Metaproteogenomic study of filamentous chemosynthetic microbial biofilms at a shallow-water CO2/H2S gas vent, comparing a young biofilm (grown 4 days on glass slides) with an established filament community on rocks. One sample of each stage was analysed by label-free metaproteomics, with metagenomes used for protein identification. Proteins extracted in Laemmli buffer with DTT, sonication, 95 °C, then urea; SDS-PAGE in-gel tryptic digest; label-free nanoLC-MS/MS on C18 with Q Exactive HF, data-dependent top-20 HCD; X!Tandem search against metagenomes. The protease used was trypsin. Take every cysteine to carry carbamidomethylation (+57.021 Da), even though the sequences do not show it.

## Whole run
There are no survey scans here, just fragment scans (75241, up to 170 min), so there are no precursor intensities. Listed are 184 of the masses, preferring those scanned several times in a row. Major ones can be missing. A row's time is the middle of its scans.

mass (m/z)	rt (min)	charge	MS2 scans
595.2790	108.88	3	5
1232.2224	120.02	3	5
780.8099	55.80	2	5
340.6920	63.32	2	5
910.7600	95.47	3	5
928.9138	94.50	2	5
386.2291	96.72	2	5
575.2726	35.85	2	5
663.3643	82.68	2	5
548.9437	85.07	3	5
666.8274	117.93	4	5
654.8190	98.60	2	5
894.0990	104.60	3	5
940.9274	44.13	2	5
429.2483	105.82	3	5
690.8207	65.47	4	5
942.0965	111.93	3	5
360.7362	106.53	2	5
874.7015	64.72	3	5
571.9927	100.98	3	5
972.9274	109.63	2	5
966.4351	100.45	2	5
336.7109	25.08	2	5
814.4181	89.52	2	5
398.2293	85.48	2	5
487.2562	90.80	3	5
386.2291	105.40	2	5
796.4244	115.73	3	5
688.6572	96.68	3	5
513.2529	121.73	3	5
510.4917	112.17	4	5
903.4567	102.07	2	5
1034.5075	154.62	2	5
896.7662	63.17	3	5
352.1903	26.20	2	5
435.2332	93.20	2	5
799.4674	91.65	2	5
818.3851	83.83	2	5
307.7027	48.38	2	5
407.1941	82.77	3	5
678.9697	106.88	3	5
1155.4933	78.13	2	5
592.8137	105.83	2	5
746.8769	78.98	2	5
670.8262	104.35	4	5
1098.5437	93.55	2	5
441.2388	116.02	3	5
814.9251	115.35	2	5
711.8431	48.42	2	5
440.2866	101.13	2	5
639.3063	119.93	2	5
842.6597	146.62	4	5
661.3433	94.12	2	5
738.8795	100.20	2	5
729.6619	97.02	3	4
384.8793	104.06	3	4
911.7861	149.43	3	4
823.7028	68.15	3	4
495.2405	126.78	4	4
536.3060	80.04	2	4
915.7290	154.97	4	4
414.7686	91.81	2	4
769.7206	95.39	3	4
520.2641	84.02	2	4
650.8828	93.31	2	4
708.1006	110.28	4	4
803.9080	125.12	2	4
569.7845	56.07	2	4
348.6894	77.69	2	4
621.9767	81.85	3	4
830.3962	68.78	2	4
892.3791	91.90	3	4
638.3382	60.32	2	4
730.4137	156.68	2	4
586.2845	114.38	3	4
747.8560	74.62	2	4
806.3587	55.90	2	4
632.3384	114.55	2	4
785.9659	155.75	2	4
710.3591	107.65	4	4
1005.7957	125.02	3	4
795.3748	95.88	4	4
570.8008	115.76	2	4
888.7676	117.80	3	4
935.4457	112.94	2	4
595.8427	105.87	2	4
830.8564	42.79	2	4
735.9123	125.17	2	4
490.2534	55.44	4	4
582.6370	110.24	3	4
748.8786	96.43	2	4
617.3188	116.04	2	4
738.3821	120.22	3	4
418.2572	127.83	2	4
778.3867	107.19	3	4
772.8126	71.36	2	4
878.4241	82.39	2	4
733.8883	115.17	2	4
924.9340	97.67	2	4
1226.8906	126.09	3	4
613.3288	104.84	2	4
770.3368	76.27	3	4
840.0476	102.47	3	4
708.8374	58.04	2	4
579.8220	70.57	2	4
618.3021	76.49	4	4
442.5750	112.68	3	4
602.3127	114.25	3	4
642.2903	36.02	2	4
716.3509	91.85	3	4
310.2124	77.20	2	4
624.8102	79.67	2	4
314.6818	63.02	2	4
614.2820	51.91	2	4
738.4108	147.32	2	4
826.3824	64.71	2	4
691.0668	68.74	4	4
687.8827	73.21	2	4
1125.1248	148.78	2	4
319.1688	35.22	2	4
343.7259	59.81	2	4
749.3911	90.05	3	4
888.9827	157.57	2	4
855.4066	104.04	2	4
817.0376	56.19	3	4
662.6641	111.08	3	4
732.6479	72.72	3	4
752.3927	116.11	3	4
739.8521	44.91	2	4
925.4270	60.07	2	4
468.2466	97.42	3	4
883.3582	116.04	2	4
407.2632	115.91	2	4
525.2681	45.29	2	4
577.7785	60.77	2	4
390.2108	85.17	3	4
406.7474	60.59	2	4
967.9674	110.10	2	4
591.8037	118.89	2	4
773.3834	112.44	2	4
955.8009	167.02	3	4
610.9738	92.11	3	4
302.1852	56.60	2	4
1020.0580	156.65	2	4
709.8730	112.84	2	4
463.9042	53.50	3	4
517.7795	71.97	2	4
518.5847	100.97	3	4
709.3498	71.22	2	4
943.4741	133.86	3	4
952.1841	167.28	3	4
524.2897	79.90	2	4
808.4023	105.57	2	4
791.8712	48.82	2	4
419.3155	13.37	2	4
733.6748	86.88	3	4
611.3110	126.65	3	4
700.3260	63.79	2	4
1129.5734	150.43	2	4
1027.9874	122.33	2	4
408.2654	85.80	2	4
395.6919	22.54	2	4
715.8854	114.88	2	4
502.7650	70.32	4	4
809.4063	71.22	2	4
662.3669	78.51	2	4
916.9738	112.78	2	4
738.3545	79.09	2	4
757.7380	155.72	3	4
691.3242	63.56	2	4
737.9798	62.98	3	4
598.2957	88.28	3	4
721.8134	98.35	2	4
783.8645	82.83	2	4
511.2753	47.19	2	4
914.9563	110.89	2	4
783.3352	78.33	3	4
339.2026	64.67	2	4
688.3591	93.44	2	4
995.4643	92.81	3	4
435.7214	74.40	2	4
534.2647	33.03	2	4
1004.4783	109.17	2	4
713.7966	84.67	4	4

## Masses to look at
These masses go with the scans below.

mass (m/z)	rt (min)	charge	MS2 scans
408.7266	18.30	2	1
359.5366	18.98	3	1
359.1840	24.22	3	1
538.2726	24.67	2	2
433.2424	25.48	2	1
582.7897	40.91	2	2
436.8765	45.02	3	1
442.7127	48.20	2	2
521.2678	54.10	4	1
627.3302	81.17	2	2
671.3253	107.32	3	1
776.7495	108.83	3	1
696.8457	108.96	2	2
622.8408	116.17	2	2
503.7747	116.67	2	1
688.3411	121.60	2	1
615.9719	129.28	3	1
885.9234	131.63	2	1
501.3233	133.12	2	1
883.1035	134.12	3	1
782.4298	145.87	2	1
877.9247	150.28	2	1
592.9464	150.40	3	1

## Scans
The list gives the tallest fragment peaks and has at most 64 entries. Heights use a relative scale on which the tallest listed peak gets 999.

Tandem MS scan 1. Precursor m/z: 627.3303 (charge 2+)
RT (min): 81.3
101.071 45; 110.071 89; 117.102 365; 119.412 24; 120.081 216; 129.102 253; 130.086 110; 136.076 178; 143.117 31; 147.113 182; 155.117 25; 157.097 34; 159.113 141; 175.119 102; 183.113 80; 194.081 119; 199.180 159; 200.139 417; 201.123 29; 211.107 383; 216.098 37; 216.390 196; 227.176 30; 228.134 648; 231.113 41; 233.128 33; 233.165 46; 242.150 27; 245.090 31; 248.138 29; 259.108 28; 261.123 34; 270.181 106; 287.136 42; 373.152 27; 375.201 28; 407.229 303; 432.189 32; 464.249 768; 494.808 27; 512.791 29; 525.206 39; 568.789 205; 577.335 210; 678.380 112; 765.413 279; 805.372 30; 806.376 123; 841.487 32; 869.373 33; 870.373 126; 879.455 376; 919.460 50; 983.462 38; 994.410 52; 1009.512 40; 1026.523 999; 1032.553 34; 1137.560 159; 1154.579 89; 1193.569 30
Peak identities:
147.11	y(1)
407.23	y(3)
464.25	y(4)
577.34	y(5)
678.38	y(6)
765.41	y(7)
879.46	y(8)
1026.52	y(9)
1154.58	y(10)
228.13	b(2)
375.20	b(3)
129.10	y(1)-H2O
130.09	y(1)-NH3
1137.56	y(10)-NH3
568.79	y(10)-H2O++
211.11	b(2)-NH3
200.14	a(2)
233.13	int. PY-CO
261.12	int. PY
101.07	imm Q
120.08	imm F
136.08	imm Y
Proposed peptide: VQFNSTIGPYK (99%)

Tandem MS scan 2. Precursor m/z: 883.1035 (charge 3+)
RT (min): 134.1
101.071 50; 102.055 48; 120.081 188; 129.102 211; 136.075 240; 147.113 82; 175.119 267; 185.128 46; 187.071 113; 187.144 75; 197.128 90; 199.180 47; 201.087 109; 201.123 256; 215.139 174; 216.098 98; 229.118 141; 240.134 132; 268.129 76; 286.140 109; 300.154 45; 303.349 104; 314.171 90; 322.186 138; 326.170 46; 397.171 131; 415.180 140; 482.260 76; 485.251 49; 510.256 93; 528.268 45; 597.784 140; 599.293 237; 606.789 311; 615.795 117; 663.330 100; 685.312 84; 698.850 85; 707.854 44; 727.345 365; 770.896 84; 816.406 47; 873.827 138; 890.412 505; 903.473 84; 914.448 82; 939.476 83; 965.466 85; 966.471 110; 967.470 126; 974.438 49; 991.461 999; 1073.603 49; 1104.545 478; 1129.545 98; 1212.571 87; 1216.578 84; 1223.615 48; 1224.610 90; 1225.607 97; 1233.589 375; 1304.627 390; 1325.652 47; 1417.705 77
Peak identities: no assignments
Proposed peptide: none found

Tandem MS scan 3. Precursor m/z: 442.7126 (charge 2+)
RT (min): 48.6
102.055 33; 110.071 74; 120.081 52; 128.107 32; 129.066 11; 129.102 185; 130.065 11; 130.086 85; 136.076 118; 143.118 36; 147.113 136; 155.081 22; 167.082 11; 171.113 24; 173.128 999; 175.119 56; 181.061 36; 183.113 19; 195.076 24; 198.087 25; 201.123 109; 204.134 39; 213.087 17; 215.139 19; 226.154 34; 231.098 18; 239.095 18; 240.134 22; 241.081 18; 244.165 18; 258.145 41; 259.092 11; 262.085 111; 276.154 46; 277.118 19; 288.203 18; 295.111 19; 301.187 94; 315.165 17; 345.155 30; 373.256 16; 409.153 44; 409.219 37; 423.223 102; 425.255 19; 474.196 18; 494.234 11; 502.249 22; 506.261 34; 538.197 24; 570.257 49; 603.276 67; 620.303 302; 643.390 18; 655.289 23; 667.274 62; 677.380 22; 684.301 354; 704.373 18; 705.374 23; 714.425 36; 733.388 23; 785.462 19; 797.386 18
Peak identities:
147.11	y(1)
276.15	y(2)
423.22	y(3)
570.26	y(4)
684.30	y(5)
797.39	y(6)
201.12	b(2)
315.17	b(3)
129.10	y(1)-H2O
130.09	y(1)-NH3
258.15	y(2)-H2O
506.26	y(4)-CH4SO
277.12	y(4)-NH3++
620.30	y(5)-CH4SO
667.27	y(5)-NH3
733.39	y(6)-CH4SO
183.11	b(2)-H2O
173.13	a(2)
262.09	int. NM[Oxidation]
295.11	int. M[Oxidation]F
409.15	int. NM[Oxidation]F
538.20	int. NM[Oxidation]FE
102.06	imm E
120.08	imm F
Proposed peptide: SLNM[Oxidation]FEK (99%)

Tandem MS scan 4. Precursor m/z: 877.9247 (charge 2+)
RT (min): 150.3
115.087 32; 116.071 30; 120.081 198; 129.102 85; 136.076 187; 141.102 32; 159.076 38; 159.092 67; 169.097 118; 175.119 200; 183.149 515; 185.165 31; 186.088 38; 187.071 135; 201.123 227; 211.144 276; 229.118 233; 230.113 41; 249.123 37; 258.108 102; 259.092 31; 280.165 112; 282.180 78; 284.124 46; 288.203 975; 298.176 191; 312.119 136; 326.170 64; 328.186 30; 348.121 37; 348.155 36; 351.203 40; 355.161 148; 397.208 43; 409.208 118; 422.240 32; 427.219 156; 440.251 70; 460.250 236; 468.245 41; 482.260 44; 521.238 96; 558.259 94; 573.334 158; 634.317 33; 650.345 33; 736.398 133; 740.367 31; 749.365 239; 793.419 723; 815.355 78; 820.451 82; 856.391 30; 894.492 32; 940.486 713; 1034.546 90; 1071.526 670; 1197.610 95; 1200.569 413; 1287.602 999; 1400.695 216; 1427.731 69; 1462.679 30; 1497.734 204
Peak identities:
175.12	y(1)
288.20	y(2)
460.25	y(4)
573.33	y(5)
736.40	y(6)
793.42	y(7)
940.49	y(8)
1071.53	y(9)
1200.57	y(10)
1287.60	y(11)
1400.70	y(12)
1497.73	y(13)
187.07	b(2)
258.11	b(3)
355.16	b(4)
468.25	b(5)
815.36	b(8)
740.37	y(13)-H2O++
159.08	a(2)
230.11	a(3)
440.25	a(5)
141.10	int. AP-CO
169.10	int. AP
183.15	int. PL-CO
201.12	int. LS
211.14	int. PL
229.12	int. DL
280.17	int. PLS-H2O
282.18	int. APL
284.12	int. DAP
298.18	int. PLS
348.12	int. SEM
397.21	int. DAPL
427.22	int. PLSE
558.26	int. PLSEM
120.08	imm F
136.08	imm Y
Proposed peptide: ADAPLSEMFGYIGDLR (99%)

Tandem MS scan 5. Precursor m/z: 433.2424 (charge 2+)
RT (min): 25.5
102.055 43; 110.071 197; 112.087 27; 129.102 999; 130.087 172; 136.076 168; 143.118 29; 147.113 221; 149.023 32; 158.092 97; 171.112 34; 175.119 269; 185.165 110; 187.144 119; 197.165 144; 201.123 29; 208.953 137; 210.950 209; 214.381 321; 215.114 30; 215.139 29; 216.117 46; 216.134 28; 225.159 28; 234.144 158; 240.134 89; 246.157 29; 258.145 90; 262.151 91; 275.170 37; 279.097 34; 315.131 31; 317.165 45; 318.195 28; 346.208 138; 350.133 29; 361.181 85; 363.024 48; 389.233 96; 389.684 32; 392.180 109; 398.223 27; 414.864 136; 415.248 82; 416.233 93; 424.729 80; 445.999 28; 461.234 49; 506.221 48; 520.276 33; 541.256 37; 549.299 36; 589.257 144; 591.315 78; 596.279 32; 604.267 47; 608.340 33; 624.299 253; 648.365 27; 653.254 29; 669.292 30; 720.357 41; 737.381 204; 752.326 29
Peak identities:
147.11	y(1)
275.17	y(2)
346.21	y(3)
461.23	y(4)
624.30	y(5)
737.38	y(6)
520.28	b(4)
591.32	b(5)
129.10	y(1)-H2O
130.09	y(1)-NH3
258.15	y(2)-NH3
720.36	y(6)-NH3
225.16	b(2)-NH3
424.73	prec-NH3++
315.13	int. DAQ
350.13	int. YDA
392.18	int. LYD
136.08	imm Y
Proposed peptide: KLYDAQK (99%)

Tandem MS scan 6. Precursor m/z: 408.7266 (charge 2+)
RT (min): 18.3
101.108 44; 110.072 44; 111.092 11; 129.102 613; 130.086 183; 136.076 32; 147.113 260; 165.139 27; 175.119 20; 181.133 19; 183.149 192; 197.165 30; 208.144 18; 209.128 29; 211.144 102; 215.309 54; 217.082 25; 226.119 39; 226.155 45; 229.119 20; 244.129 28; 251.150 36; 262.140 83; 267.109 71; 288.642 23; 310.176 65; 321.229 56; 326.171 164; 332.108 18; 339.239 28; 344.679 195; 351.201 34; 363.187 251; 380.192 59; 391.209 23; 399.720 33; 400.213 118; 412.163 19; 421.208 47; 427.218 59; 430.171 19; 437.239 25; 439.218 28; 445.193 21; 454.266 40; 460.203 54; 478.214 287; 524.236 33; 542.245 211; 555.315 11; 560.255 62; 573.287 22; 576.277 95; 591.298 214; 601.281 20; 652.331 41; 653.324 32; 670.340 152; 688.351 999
Peak identities:
147.11	y(1)
262.14	y(2)
363.19	y(3)
478.21	y(4)
591.30	y(5)
688.35	y(6)
344.68	y(6)++
226.16	b(2)
339.24	b(3)
454.27	b(4)
555.32	b(5)
670.34	b(6)
129.10	y(1)-H2O
130.09	y(1)-NH3
244.13	y(2)-H2O
460.20	y(4)-H2O
573.29	y(5)-H2O
208.14	b(2)-H2O
209.13	b(2)-NH3
321.23	b(3)-H2O
437.24	b(4)-NH3
652.33	b(6)-H2O
101.11	a(1)
399.72	prec-H2O++
400.21	prec-NH3++
183.15	int. PI-CO
211.14	int. PI
217.08	int. DT
229.12	int. ID
326.17	int. PID
332.11	int. DTD
427.22	int. PIDT
445.19	int. IDTD
542.25	int. PIDTD
Proposed peptide: KPIDTDK (99%)

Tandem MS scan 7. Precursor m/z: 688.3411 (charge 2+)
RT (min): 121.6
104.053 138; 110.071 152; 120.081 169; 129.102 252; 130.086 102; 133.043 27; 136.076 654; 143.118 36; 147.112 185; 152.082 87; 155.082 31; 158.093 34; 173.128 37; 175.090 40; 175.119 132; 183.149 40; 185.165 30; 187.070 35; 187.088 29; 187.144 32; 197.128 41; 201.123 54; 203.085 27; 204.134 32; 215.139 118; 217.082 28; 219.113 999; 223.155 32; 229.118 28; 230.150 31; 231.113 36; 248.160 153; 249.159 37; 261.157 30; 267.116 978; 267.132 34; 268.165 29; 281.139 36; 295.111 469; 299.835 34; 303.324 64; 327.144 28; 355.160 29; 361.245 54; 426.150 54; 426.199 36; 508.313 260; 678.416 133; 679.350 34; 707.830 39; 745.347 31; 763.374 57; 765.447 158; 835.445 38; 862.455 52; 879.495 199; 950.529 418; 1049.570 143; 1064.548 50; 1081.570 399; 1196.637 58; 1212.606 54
Peak identities:
147.11	y(1)
248.16	y(2)
361.25	y(3)
508.31	y(4)
678.42	y(6)
765.45	y(7)
879.50	y(8)
950.53	y(9)
1081.57	y(10)
1212.61	y(11)
295.11	b(2)
426.15	b(3)
129.10	y(1)-H2O
130.09	y(1)-NH3
230.15	y(2)-H2O
1064.55	y(10)-NH3
267.12	a(2)
175.09	int. MA-CO
187.14	int. LT-CO
197.13	int. LT-H2O
203.09	int. MA
215.14	int. LT
261.16	int. IF
104.05	imm M
120.08	imm F
136.08	imm Y
Proposed peptide: YMMANSGIFLTK (99%)

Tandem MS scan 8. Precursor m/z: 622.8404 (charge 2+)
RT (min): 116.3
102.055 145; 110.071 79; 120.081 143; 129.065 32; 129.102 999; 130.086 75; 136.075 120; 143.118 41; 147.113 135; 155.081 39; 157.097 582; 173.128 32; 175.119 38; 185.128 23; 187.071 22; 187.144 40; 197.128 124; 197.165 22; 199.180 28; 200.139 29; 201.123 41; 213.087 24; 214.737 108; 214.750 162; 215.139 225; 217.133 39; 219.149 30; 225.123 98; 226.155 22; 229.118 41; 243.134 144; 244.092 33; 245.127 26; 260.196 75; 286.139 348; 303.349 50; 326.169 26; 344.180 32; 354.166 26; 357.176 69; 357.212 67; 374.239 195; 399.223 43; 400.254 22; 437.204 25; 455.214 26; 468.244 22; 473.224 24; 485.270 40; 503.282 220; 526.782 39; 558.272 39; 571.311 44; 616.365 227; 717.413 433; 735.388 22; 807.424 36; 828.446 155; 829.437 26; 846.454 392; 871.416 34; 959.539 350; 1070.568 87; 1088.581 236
Peak identities:
147.11	y(1)
260.20	y(2)
374.24	y(3)
503.28	y(4)
616.37	y(5)
717.41	y(6)
846.45	y(7)
959.54	y(8)
1088.58	y(9)
157.10	b(2)
286.14	b(3)
399.22	b(4)
130.09	y(1)-NH3
357.21	y(3)-NH3
485.27	y(4)-H2O
828.45	y(7)-H2O
829.44	y(7)-NH3
1070.57	y(9)-H2O
129.10	a(2)
187.14	int. TL-CO
197.13	int. TL-H2O
201.12	int. VE-CO
215.14	int. TL
225.12	int. EL-H2O
229.12	int. VE
243.13	int. EL
244.09	int. EN
326.17	int. LET-H2O
344.18	int. LET
357.18	int. LEN
473.22	int. ELET
102.06	imm E
Proposed peptide: GVELETLENLK (99%)

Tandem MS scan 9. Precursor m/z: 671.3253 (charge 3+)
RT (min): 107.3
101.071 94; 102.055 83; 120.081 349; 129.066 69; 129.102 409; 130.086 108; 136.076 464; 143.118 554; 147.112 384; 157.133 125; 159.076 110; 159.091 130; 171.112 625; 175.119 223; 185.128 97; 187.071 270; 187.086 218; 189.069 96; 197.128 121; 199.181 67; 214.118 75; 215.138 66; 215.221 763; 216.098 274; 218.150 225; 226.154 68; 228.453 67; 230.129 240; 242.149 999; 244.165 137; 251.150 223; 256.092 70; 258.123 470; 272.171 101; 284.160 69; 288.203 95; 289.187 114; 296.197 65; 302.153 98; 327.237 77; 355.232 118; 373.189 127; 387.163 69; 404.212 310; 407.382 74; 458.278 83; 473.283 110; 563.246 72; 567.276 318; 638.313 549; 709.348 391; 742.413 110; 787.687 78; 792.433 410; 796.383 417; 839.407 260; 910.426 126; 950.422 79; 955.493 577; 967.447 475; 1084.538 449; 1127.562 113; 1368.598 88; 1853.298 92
Peak identities:
147.11	y(1)
218.15	y(2)
289.19	y(3)
404.21	y(4)
567.28	y(5)
638.31	y(6)
709.35	y(7)
796.38	y(8)
910.43	y(9)
967.45	y(10)
1368.60	y(14)
171.11	b(2)
242.15	b(3)
355.23	b(4)
129.10	y(1)-H2O
130.09	y(1)-NH3
950.42	y(10)-NH3
143.12	a(2)
327.24	a(4)
157.13	int. LA-CO
159.08	int. SA
185.13	int. LA
187.07	int. GE
189.07	int. MG
214.12	int. GVG
216.10	int. SQ
302.15	int. LMG
373.19	int. ALMG
387.16	int. SQGN
101.07	imm Q
102.06	imm E
136.08	imm Y
Proposed peptide: GLALMGVGESQGNSAAYDAAK with an M+2 precursor (99%)

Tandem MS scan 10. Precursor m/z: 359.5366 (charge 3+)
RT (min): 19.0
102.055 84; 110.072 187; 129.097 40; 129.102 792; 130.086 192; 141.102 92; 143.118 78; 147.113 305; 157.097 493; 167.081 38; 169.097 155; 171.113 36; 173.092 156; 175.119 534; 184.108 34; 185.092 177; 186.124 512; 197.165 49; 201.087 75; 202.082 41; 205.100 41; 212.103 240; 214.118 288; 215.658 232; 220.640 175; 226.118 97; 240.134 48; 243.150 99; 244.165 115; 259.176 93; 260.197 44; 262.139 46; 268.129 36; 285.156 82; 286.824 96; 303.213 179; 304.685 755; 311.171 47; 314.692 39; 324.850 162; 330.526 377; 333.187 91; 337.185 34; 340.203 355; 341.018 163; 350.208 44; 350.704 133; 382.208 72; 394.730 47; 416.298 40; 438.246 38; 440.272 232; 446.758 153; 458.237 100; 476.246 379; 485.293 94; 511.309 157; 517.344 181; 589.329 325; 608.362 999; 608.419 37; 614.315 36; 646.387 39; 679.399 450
Peak identities:
175.12	y(1)
303.21	y(2)
440.27	y(3)
220.64	y(3)++
511.31	y(4)
608.36	y(5)
304.69	y(5)++
679.40	y(6)
340.20	y(6)++
446.76	y(8)++
330.53	y(9)+++
185.09	b(2)
438.25	y(8)-NH3++
167.08	b(2)-H2O
157.10	a(2)
141.10	int. AP-CO
143.12	int. VA-CO
169.10	int. AP
171.11	int. VA
184.11	int. PN-CO
186.12	int. NV-CO
212.10	int. PN
214.12	int. NV
240.13	int. APA
285.16	int. NVA
311.17	int. PNV
382.21	int. PNVA
110.07	imm H
Proposed peptide: SPNVAPAHKR (99%)

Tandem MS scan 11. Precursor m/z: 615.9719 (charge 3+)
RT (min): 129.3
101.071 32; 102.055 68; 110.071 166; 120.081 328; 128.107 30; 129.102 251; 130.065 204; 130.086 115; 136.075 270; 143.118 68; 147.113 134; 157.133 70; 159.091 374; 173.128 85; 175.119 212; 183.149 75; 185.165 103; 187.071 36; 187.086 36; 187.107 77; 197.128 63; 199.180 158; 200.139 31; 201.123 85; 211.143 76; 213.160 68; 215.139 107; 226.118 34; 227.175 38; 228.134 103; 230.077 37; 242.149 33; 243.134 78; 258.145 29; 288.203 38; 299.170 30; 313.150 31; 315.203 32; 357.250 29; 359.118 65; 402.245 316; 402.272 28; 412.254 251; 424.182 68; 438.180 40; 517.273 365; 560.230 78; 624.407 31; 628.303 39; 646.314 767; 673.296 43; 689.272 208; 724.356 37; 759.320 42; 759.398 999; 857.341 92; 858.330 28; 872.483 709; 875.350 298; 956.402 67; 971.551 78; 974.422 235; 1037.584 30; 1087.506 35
Peak identities:
175.12	y(1)
288.20	y(2)
402.25	y(3)
517.27	y(4)
646.31	y(5)
759.40	y(6)
872.48	y(7)
971.55	y(8)
560.23	b(5)
689.27	b(6)
875.35	b(7)
438.18	b(7)++
974.42	b(8)
1087.51	b(9)
628.30	y(5)-H2O
313.15	b(3)-H2O
857.34	b(7)-H2O
858.33	b(7)-NH3
956.40	b(8)-H2O
185.17	int. VI-CO
199.18	int. IL-CO
200.14	int. NL-CO
213.16	int. VI
215.14	int. LE-CO
227.18	int. IL
228.13	int. NL
230.08	int. ND
243.13	int. LE
359.12	int. NDQ[Deamidated]
102.06	imm E
159.09	imm W
Proposed peptide: DSKNDQ[Deamidated]WVILEDNLR (90%); else DSKN[Deamidated]DQWVILEDNLR (10%)
Too few site-determining ions to place the modification firmly.

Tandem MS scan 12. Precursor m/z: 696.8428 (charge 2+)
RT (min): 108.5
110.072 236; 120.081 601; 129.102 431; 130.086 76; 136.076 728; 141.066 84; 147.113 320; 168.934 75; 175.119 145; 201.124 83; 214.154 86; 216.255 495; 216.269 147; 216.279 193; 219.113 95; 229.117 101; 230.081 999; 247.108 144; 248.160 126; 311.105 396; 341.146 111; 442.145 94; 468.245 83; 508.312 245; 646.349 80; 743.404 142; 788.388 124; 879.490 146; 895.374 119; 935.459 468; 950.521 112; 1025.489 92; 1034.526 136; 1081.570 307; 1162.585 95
Peak identities:
147.11	y(1)
248.16	y(2)
508.31	y(4)
879.49	y(8)
950.52	y(9)
1081.57	y(10)
311.11	b(2)
442.15	b(3)
129.10	y(1)-H2O
130.09	y(1)-NH3
247.11	b(2)-CH4SO
120.08	imm F
136.08	imm Y
Proposed peptide: YM[Oxidation]MANSGIFLTK with an M+1 precursor (99%)

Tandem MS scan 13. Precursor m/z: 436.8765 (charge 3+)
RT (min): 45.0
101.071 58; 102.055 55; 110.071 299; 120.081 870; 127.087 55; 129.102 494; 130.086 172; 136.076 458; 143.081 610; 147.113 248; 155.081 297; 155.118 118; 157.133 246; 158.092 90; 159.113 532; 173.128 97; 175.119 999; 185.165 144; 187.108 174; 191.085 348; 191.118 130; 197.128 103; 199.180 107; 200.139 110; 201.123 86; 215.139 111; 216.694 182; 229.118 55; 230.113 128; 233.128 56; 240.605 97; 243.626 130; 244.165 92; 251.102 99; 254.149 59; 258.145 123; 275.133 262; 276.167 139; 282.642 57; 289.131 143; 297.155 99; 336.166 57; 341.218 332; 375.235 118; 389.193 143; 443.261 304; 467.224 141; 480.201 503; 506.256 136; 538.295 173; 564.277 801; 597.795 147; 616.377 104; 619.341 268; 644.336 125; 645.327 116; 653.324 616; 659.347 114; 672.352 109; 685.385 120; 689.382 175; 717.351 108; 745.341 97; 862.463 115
Peak identities:
175.12	y(1)
467.22	y(3)
564.28	y(4)
282.64	y(4)++
480.20	b(3)
240.61	b(3)++
289.13	b(4)++
745.34	b(6)
158.09	y(1)-NH3
717.35	a(6)
102.06	imm E
136.08	imm Y
Proposed peptide: YRCPPAPYER (98%)

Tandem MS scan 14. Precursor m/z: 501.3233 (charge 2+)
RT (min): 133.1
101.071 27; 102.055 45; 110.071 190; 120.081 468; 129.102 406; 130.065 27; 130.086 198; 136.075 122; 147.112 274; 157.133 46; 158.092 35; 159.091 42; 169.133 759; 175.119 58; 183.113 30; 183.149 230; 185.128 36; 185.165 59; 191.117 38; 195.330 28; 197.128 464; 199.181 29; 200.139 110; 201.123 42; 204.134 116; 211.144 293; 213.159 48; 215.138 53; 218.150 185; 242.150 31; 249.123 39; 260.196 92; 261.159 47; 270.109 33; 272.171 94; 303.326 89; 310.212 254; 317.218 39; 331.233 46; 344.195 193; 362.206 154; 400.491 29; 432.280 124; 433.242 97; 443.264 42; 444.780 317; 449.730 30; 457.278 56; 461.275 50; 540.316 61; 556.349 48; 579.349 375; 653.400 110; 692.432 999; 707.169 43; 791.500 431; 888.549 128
Peak identities:
147.11	y(1)
218.15	y(2)
331.23	y(3)
432.28	y(4)
579.35	y(5)
692.43	y(6)
791.50	y(7)
888.55	y(8)
444.78	y(8)++
211.14	b(2)
310.21	b(3)
129.10	y(1)-H2O
130.09	y(1)-NH3
200.14	y(2)-H2O
201.12	y(2)-NH3
653.40	b(6)-H2O
183.15	a(2)
157.13	int. IA-CO
169.13	int. PV-CO
185.13	int. IA
185.17	int. VI-CO
197.13	int. PV
213.16	int. VI
215.14	int. TI
249.12	int. FT
261.16	int. IF
344.20	int. IFT-H2O
362.21	int. IFT
433.24	int. FTIA
457.28	int. PVIF
461.28	int. VIFT
120.08	imm F
Proposed peptide: LPVIFTIAK (99%)

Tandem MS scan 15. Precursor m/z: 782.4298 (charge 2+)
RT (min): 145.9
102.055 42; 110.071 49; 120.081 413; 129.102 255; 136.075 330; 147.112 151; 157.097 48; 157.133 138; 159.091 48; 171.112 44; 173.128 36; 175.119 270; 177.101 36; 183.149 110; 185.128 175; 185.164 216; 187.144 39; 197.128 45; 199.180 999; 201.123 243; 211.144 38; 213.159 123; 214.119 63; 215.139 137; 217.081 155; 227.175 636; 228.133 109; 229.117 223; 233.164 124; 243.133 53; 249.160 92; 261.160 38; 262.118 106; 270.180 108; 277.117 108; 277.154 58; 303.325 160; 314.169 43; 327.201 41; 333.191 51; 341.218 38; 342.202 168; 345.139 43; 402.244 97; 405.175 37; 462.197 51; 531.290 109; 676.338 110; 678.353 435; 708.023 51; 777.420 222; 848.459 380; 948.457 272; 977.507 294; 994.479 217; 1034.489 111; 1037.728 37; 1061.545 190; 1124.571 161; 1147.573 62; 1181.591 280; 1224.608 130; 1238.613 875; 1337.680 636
Peak identities:
175.12	y(1)
402.24	y(3)
531.29	y(4)
678.35	y(5)
777.42	y(6)
848.46	y(7)
977.51	y(8)
1124.57	y(9)
1181.59	y(10)
1238.61	y(11)
1337.68	y(12)
227.18	b(2)
199.18	a(2)
129.10	int. VG-CO
157.10	int. VG
171.11	int. AV
185.16	int. IV-CO
213.16	int. IV
214.12	int. VGG
215.14	int. EI-CO
228.13	int. IN
243.13	int. EI
262.12	int. GGF
270.18	int. IVG
277.12	int. FE
327.20	int. IVGG
405.18	int. GFEA
102.06	imm E
120.08	imm F
Proposed peptide: LIVGGFEAVFEINR (99%)

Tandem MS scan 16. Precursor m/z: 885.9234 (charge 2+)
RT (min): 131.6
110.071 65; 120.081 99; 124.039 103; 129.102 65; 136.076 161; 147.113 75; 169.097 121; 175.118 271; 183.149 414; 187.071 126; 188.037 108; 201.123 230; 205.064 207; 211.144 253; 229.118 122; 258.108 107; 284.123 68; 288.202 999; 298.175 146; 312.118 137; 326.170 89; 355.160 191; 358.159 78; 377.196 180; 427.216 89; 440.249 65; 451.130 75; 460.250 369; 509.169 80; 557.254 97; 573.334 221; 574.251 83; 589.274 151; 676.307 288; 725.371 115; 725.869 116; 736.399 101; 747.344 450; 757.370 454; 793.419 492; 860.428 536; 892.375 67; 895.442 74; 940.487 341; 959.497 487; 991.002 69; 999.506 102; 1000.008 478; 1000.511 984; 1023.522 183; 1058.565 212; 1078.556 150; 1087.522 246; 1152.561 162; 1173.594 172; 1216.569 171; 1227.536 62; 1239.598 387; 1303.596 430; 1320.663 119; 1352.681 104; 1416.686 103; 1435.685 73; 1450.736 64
Compared with scan 4, the neutral mass is about 16.00 Da heavier. The peaks in common include scan 4's b(4), y(1), y(2), y(4), y(5), y(6), y(7) and y(8). Shifted by that mass: that scan's y(9) to 1087.52, y(10) to 1216.57, y(11) to 1303.60, y(12) to 1416.69.
Peak identities:
175.12	y(1)
288.20	y(2)
460.25	y(4)
573.33	y(5)
736.40	y(6)
793.42	y(7)
940.49	y(8)
1087.52	y(9)
1216.57	y(10)
1303.60	y(11)
1416.69	y(12)
757.37	y(13)++
187.07	b(2)
258.11	b(3)
355.16	b(4)
1023.52	y(9)-CH4SO
1152.56	y(10)-CH4SO
1239.60	y(11)-CH4SO
1352.68	y(12)-CH4SO
725.37	y(13)-CH4SO++
284.12	int. DAP
298.18	int. PLS
427.22	int. PLSE
574.25	int. PLSEM[Oxidation]
120.08	imm F
136.08	imm Y
725.87	y(13)-CH4SO++ M+1
Proposed peptide: ADAPLSEM[Oxidation]FGYIGDLR (99%)

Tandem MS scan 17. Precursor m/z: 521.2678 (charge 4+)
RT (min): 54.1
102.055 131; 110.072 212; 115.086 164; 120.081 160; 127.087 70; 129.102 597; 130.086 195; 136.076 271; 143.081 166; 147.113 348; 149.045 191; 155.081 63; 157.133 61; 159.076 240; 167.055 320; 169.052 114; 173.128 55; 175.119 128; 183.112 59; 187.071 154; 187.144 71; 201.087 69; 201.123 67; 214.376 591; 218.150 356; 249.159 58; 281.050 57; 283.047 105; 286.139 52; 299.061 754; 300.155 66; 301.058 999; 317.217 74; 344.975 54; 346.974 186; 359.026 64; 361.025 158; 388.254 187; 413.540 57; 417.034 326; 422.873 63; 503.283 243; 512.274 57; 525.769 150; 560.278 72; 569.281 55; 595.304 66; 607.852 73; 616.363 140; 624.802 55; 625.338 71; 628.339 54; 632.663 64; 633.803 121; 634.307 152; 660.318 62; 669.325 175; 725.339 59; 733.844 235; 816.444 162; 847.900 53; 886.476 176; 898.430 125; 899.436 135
Peak identities:
147.11	y(1)
218.15	y(2)
317.22	y(3)
388.25	y(4)
503.28	y(5)
616.36	y(6)
816.44	y(8)
632.66	y(17)+++
187.07	b(2)
300.16	b(3)
525.77	b(9)++
569.28	b(10)++
633.80	b(11)++
422.87	b(11)+++
669.33	b(12)++
733.84	b(13)++
847.90	b(15)++
129.10	y(1)-H2O
130.09	y(1)-NH3
201.12	y(2)-NH3
560.28	b(10)-H2O++
624.80	b(11)-H2O++
660.32	b(12)-H2O++
725.34	b(13)-NH3++
159.08	a(2)
286.14	int. DAV
102.06	imm E
110.07	imm H
634.31	b(11)++ M+1
Proposed peptide: DAIKDRDVHSEAELDAVAK (99%)

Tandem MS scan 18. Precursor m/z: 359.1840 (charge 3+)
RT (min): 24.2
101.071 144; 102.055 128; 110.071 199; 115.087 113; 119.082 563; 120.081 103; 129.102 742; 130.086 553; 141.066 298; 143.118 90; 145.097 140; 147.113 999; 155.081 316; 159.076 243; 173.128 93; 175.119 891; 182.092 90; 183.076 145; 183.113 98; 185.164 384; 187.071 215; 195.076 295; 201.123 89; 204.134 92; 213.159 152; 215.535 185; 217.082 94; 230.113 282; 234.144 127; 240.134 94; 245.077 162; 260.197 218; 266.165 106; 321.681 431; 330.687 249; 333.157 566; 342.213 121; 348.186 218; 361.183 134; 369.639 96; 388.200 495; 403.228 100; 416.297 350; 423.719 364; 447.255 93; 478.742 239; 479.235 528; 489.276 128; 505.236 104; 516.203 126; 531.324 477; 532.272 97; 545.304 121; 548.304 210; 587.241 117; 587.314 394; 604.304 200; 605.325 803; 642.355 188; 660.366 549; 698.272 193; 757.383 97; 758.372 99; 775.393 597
Peak identities:
147.11	y(1)
260.20	y(2)
416.30	y(3)
531.32	y(4)
266.17	y(4)++
660.37	y(5)
330.69	y(5)++
775.39	y(6)
388.20	y(6)++
423.72	y(7)++
230.11	b(2)
129.10	y(1)-H2O
130.09	y(1)-NH3
642.36	y(5)-H2O
321.68	y(5)-H2O++
757.38	y(6)-H2O
758.37	y(6)-NH3
478.74	y(8)-H2O++
479.24	y(8)-NH3++
159.08	int. AD-CO
187.07	int. AD
217.08	int. DE-CO
245.08	int. DE
516.20	int. DEDR
101.07	imm Q
102.06	imm E
Proposed peptide: TQADEDRIK (99%)

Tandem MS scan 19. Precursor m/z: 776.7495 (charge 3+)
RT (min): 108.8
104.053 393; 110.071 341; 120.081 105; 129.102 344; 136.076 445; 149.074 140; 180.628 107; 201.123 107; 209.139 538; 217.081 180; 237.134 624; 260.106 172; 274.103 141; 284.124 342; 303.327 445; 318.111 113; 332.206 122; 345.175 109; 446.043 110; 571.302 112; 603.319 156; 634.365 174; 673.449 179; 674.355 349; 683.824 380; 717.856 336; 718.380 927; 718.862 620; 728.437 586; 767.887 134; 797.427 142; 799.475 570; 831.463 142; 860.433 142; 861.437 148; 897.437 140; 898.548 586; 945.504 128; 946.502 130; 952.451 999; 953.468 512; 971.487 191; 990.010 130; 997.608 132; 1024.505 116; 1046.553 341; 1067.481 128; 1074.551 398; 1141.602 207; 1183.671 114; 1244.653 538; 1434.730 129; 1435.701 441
Peak identities:
718.38	y(7)
831.46	y(8)
945.50	y(9)
1074.55	y(10)
1244.65	y(12)
990.01	y(19)++
1046.55	y(20)++
237.13	b(2)
634.37	b(6)
797.43	b(7)
971.49	b(9)
1141.60	b(11)
571.30	b(11)++
129.10	y(1)-H2O
332.21	b(3)-H2O
209.14	a(2)
345.18	int. SSIG
110.07	imm H
136.08	imm Y
946.50	y(9) M+1
Proposed peptide: HVIGLNYSSIGIENIGGK[Methyl]SNNK (80%)

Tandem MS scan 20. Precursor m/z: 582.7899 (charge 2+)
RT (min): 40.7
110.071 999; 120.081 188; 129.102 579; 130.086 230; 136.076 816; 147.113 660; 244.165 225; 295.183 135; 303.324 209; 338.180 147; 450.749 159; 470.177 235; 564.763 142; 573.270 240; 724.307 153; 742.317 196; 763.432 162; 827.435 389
Peak identities: no assignments
Proposed peptide: none found

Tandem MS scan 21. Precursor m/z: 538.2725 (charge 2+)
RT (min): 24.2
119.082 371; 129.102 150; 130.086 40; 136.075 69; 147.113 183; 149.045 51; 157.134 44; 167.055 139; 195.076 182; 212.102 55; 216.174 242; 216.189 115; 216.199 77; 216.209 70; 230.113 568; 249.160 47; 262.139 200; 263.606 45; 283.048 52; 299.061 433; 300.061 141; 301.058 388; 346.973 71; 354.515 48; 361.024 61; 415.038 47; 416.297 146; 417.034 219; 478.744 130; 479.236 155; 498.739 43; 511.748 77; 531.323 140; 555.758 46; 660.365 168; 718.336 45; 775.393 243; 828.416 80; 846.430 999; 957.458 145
Same neutral mass as scan 18, in a different charge state and at about the same time. The peaks in common include that scan's b(2), y(1), y(3), y(4), y(5) and y(6).
Peak identities:
147.11	y(1)
416.30	y(3)
531.32	y(4)
660.37	y(5)
775.39	y(6)
846.43	y(7)
230.11	b(2)
129.10	y(1)-H2O
130.09	y(1)-NH3
828.42	y(7)-H2O
957.46	y(8)-NH3
478.74	y(8)-H2O++
479.24	y(8)-NH3++
212.10	b(2)-H2O
Proposed peptide: TQADEDRIK (99%)

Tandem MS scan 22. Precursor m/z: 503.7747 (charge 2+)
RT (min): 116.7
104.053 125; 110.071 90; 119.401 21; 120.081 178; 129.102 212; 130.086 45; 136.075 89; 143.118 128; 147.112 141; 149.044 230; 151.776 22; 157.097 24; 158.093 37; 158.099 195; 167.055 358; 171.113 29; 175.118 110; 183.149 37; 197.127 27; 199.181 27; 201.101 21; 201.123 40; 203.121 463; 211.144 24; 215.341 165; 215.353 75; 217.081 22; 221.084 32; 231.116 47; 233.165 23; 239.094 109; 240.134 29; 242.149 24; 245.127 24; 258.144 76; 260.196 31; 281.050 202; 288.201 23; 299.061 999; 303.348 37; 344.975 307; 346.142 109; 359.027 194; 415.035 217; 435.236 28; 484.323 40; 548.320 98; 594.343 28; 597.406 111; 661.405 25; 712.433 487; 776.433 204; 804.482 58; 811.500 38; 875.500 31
Peak identities:
175.12	y(1)
288.20	y(2)
435.24	y(3)
548.32	y(4)
661.41	y(5)
776.43	y(6)
875.50	y(7)
231.12	b(2)
346.14	b(3)
158.09	y(1)-NH3
484.32	y(4)-CH4SO
597.41	y(5)-CH4SO
712.43	y(6)-CH4SO
811.50	y(7)-CH4SO
203.12	a(2)
104.05	imm M
Proposed peptide: MVDIIM[Oxidation]IR (99%)

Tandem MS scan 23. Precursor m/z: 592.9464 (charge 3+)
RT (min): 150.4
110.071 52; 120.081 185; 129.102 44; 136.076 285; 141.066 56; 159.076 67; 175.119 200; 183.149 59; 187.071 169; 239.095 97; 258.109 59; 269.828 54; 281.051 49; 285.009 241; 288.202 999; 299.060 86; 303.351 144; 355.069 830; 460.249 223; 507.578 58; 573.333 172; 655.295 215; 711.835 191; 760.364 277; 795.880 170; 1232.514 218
Against scan 4, the neutral mass is about 21.98 Da heavier. Recurring here: that scan's b(2), b(3), y(1), y(2), y(4) and y(5).
Peak identities:
175.12	y(1)
288.20	y(2)
460.25	y(4)
573.33	y(5)
655.30	y(11)++
711.84	y(12)++
760.36	y(13)++
795.88	y(14)++
187.07	b(2)
258.11	b(3)
159.08	a(2)
120.08	imm F
136.08	imm Y
Proposed peptide: ADAPLSEMFGYIGDLR + a sodium ion in place of a proton (+21.982 Da) (site open) (90%)

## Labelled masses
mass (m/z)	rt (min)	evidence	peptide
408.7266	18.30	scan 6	KPIDTDK
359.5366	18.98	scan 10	SPNVAPAHKR
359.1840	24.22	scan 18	TQADEDRIK
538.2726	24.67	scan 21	TQADEDRIK
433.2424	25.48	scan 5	KLYDAQK
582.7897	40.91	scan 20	unknown
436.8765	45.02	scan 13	YRCPPAPYER
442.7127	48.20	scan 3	SLNM[Oxidation]FEK
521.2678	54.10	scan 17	DAIKDRDVHSEAELDAVAK
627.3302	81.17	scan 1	VQFNSTIGPYK
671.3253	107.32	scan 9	GLALMGVGESQGNSAAYDAAK with an M+2 precursor
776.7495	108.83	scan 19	HVIGLNYSSIGIENIGGK[Methyl]SNNK (uncertain)
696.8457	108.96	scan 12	YM[Oxidation]MANSGIFLTK with an M+1 precursor
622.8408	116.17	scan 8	GVELETLENLK
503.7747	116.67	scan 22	MVDIIM[Oxidation]IR
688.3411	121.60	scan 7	YMMANSGIFLTK
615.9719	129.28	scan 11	DSKNDQ[Deamidated]WVILEDNLR (site uncertain)
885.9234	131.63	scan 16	ADAPLSEM[Oxidation]FGYIGDLR
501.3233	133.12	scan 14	LPVIFTIAK
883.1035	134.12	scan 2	unknown
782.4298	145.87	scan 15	LIVGGFEAVFEINR
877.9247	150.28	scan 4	ADAPLSEMFGYIGDLR
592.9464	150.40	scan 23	ADAPLSEMFGYIGDLR with a sodium ion in place of a proton (+21.982 Da); the site is not settled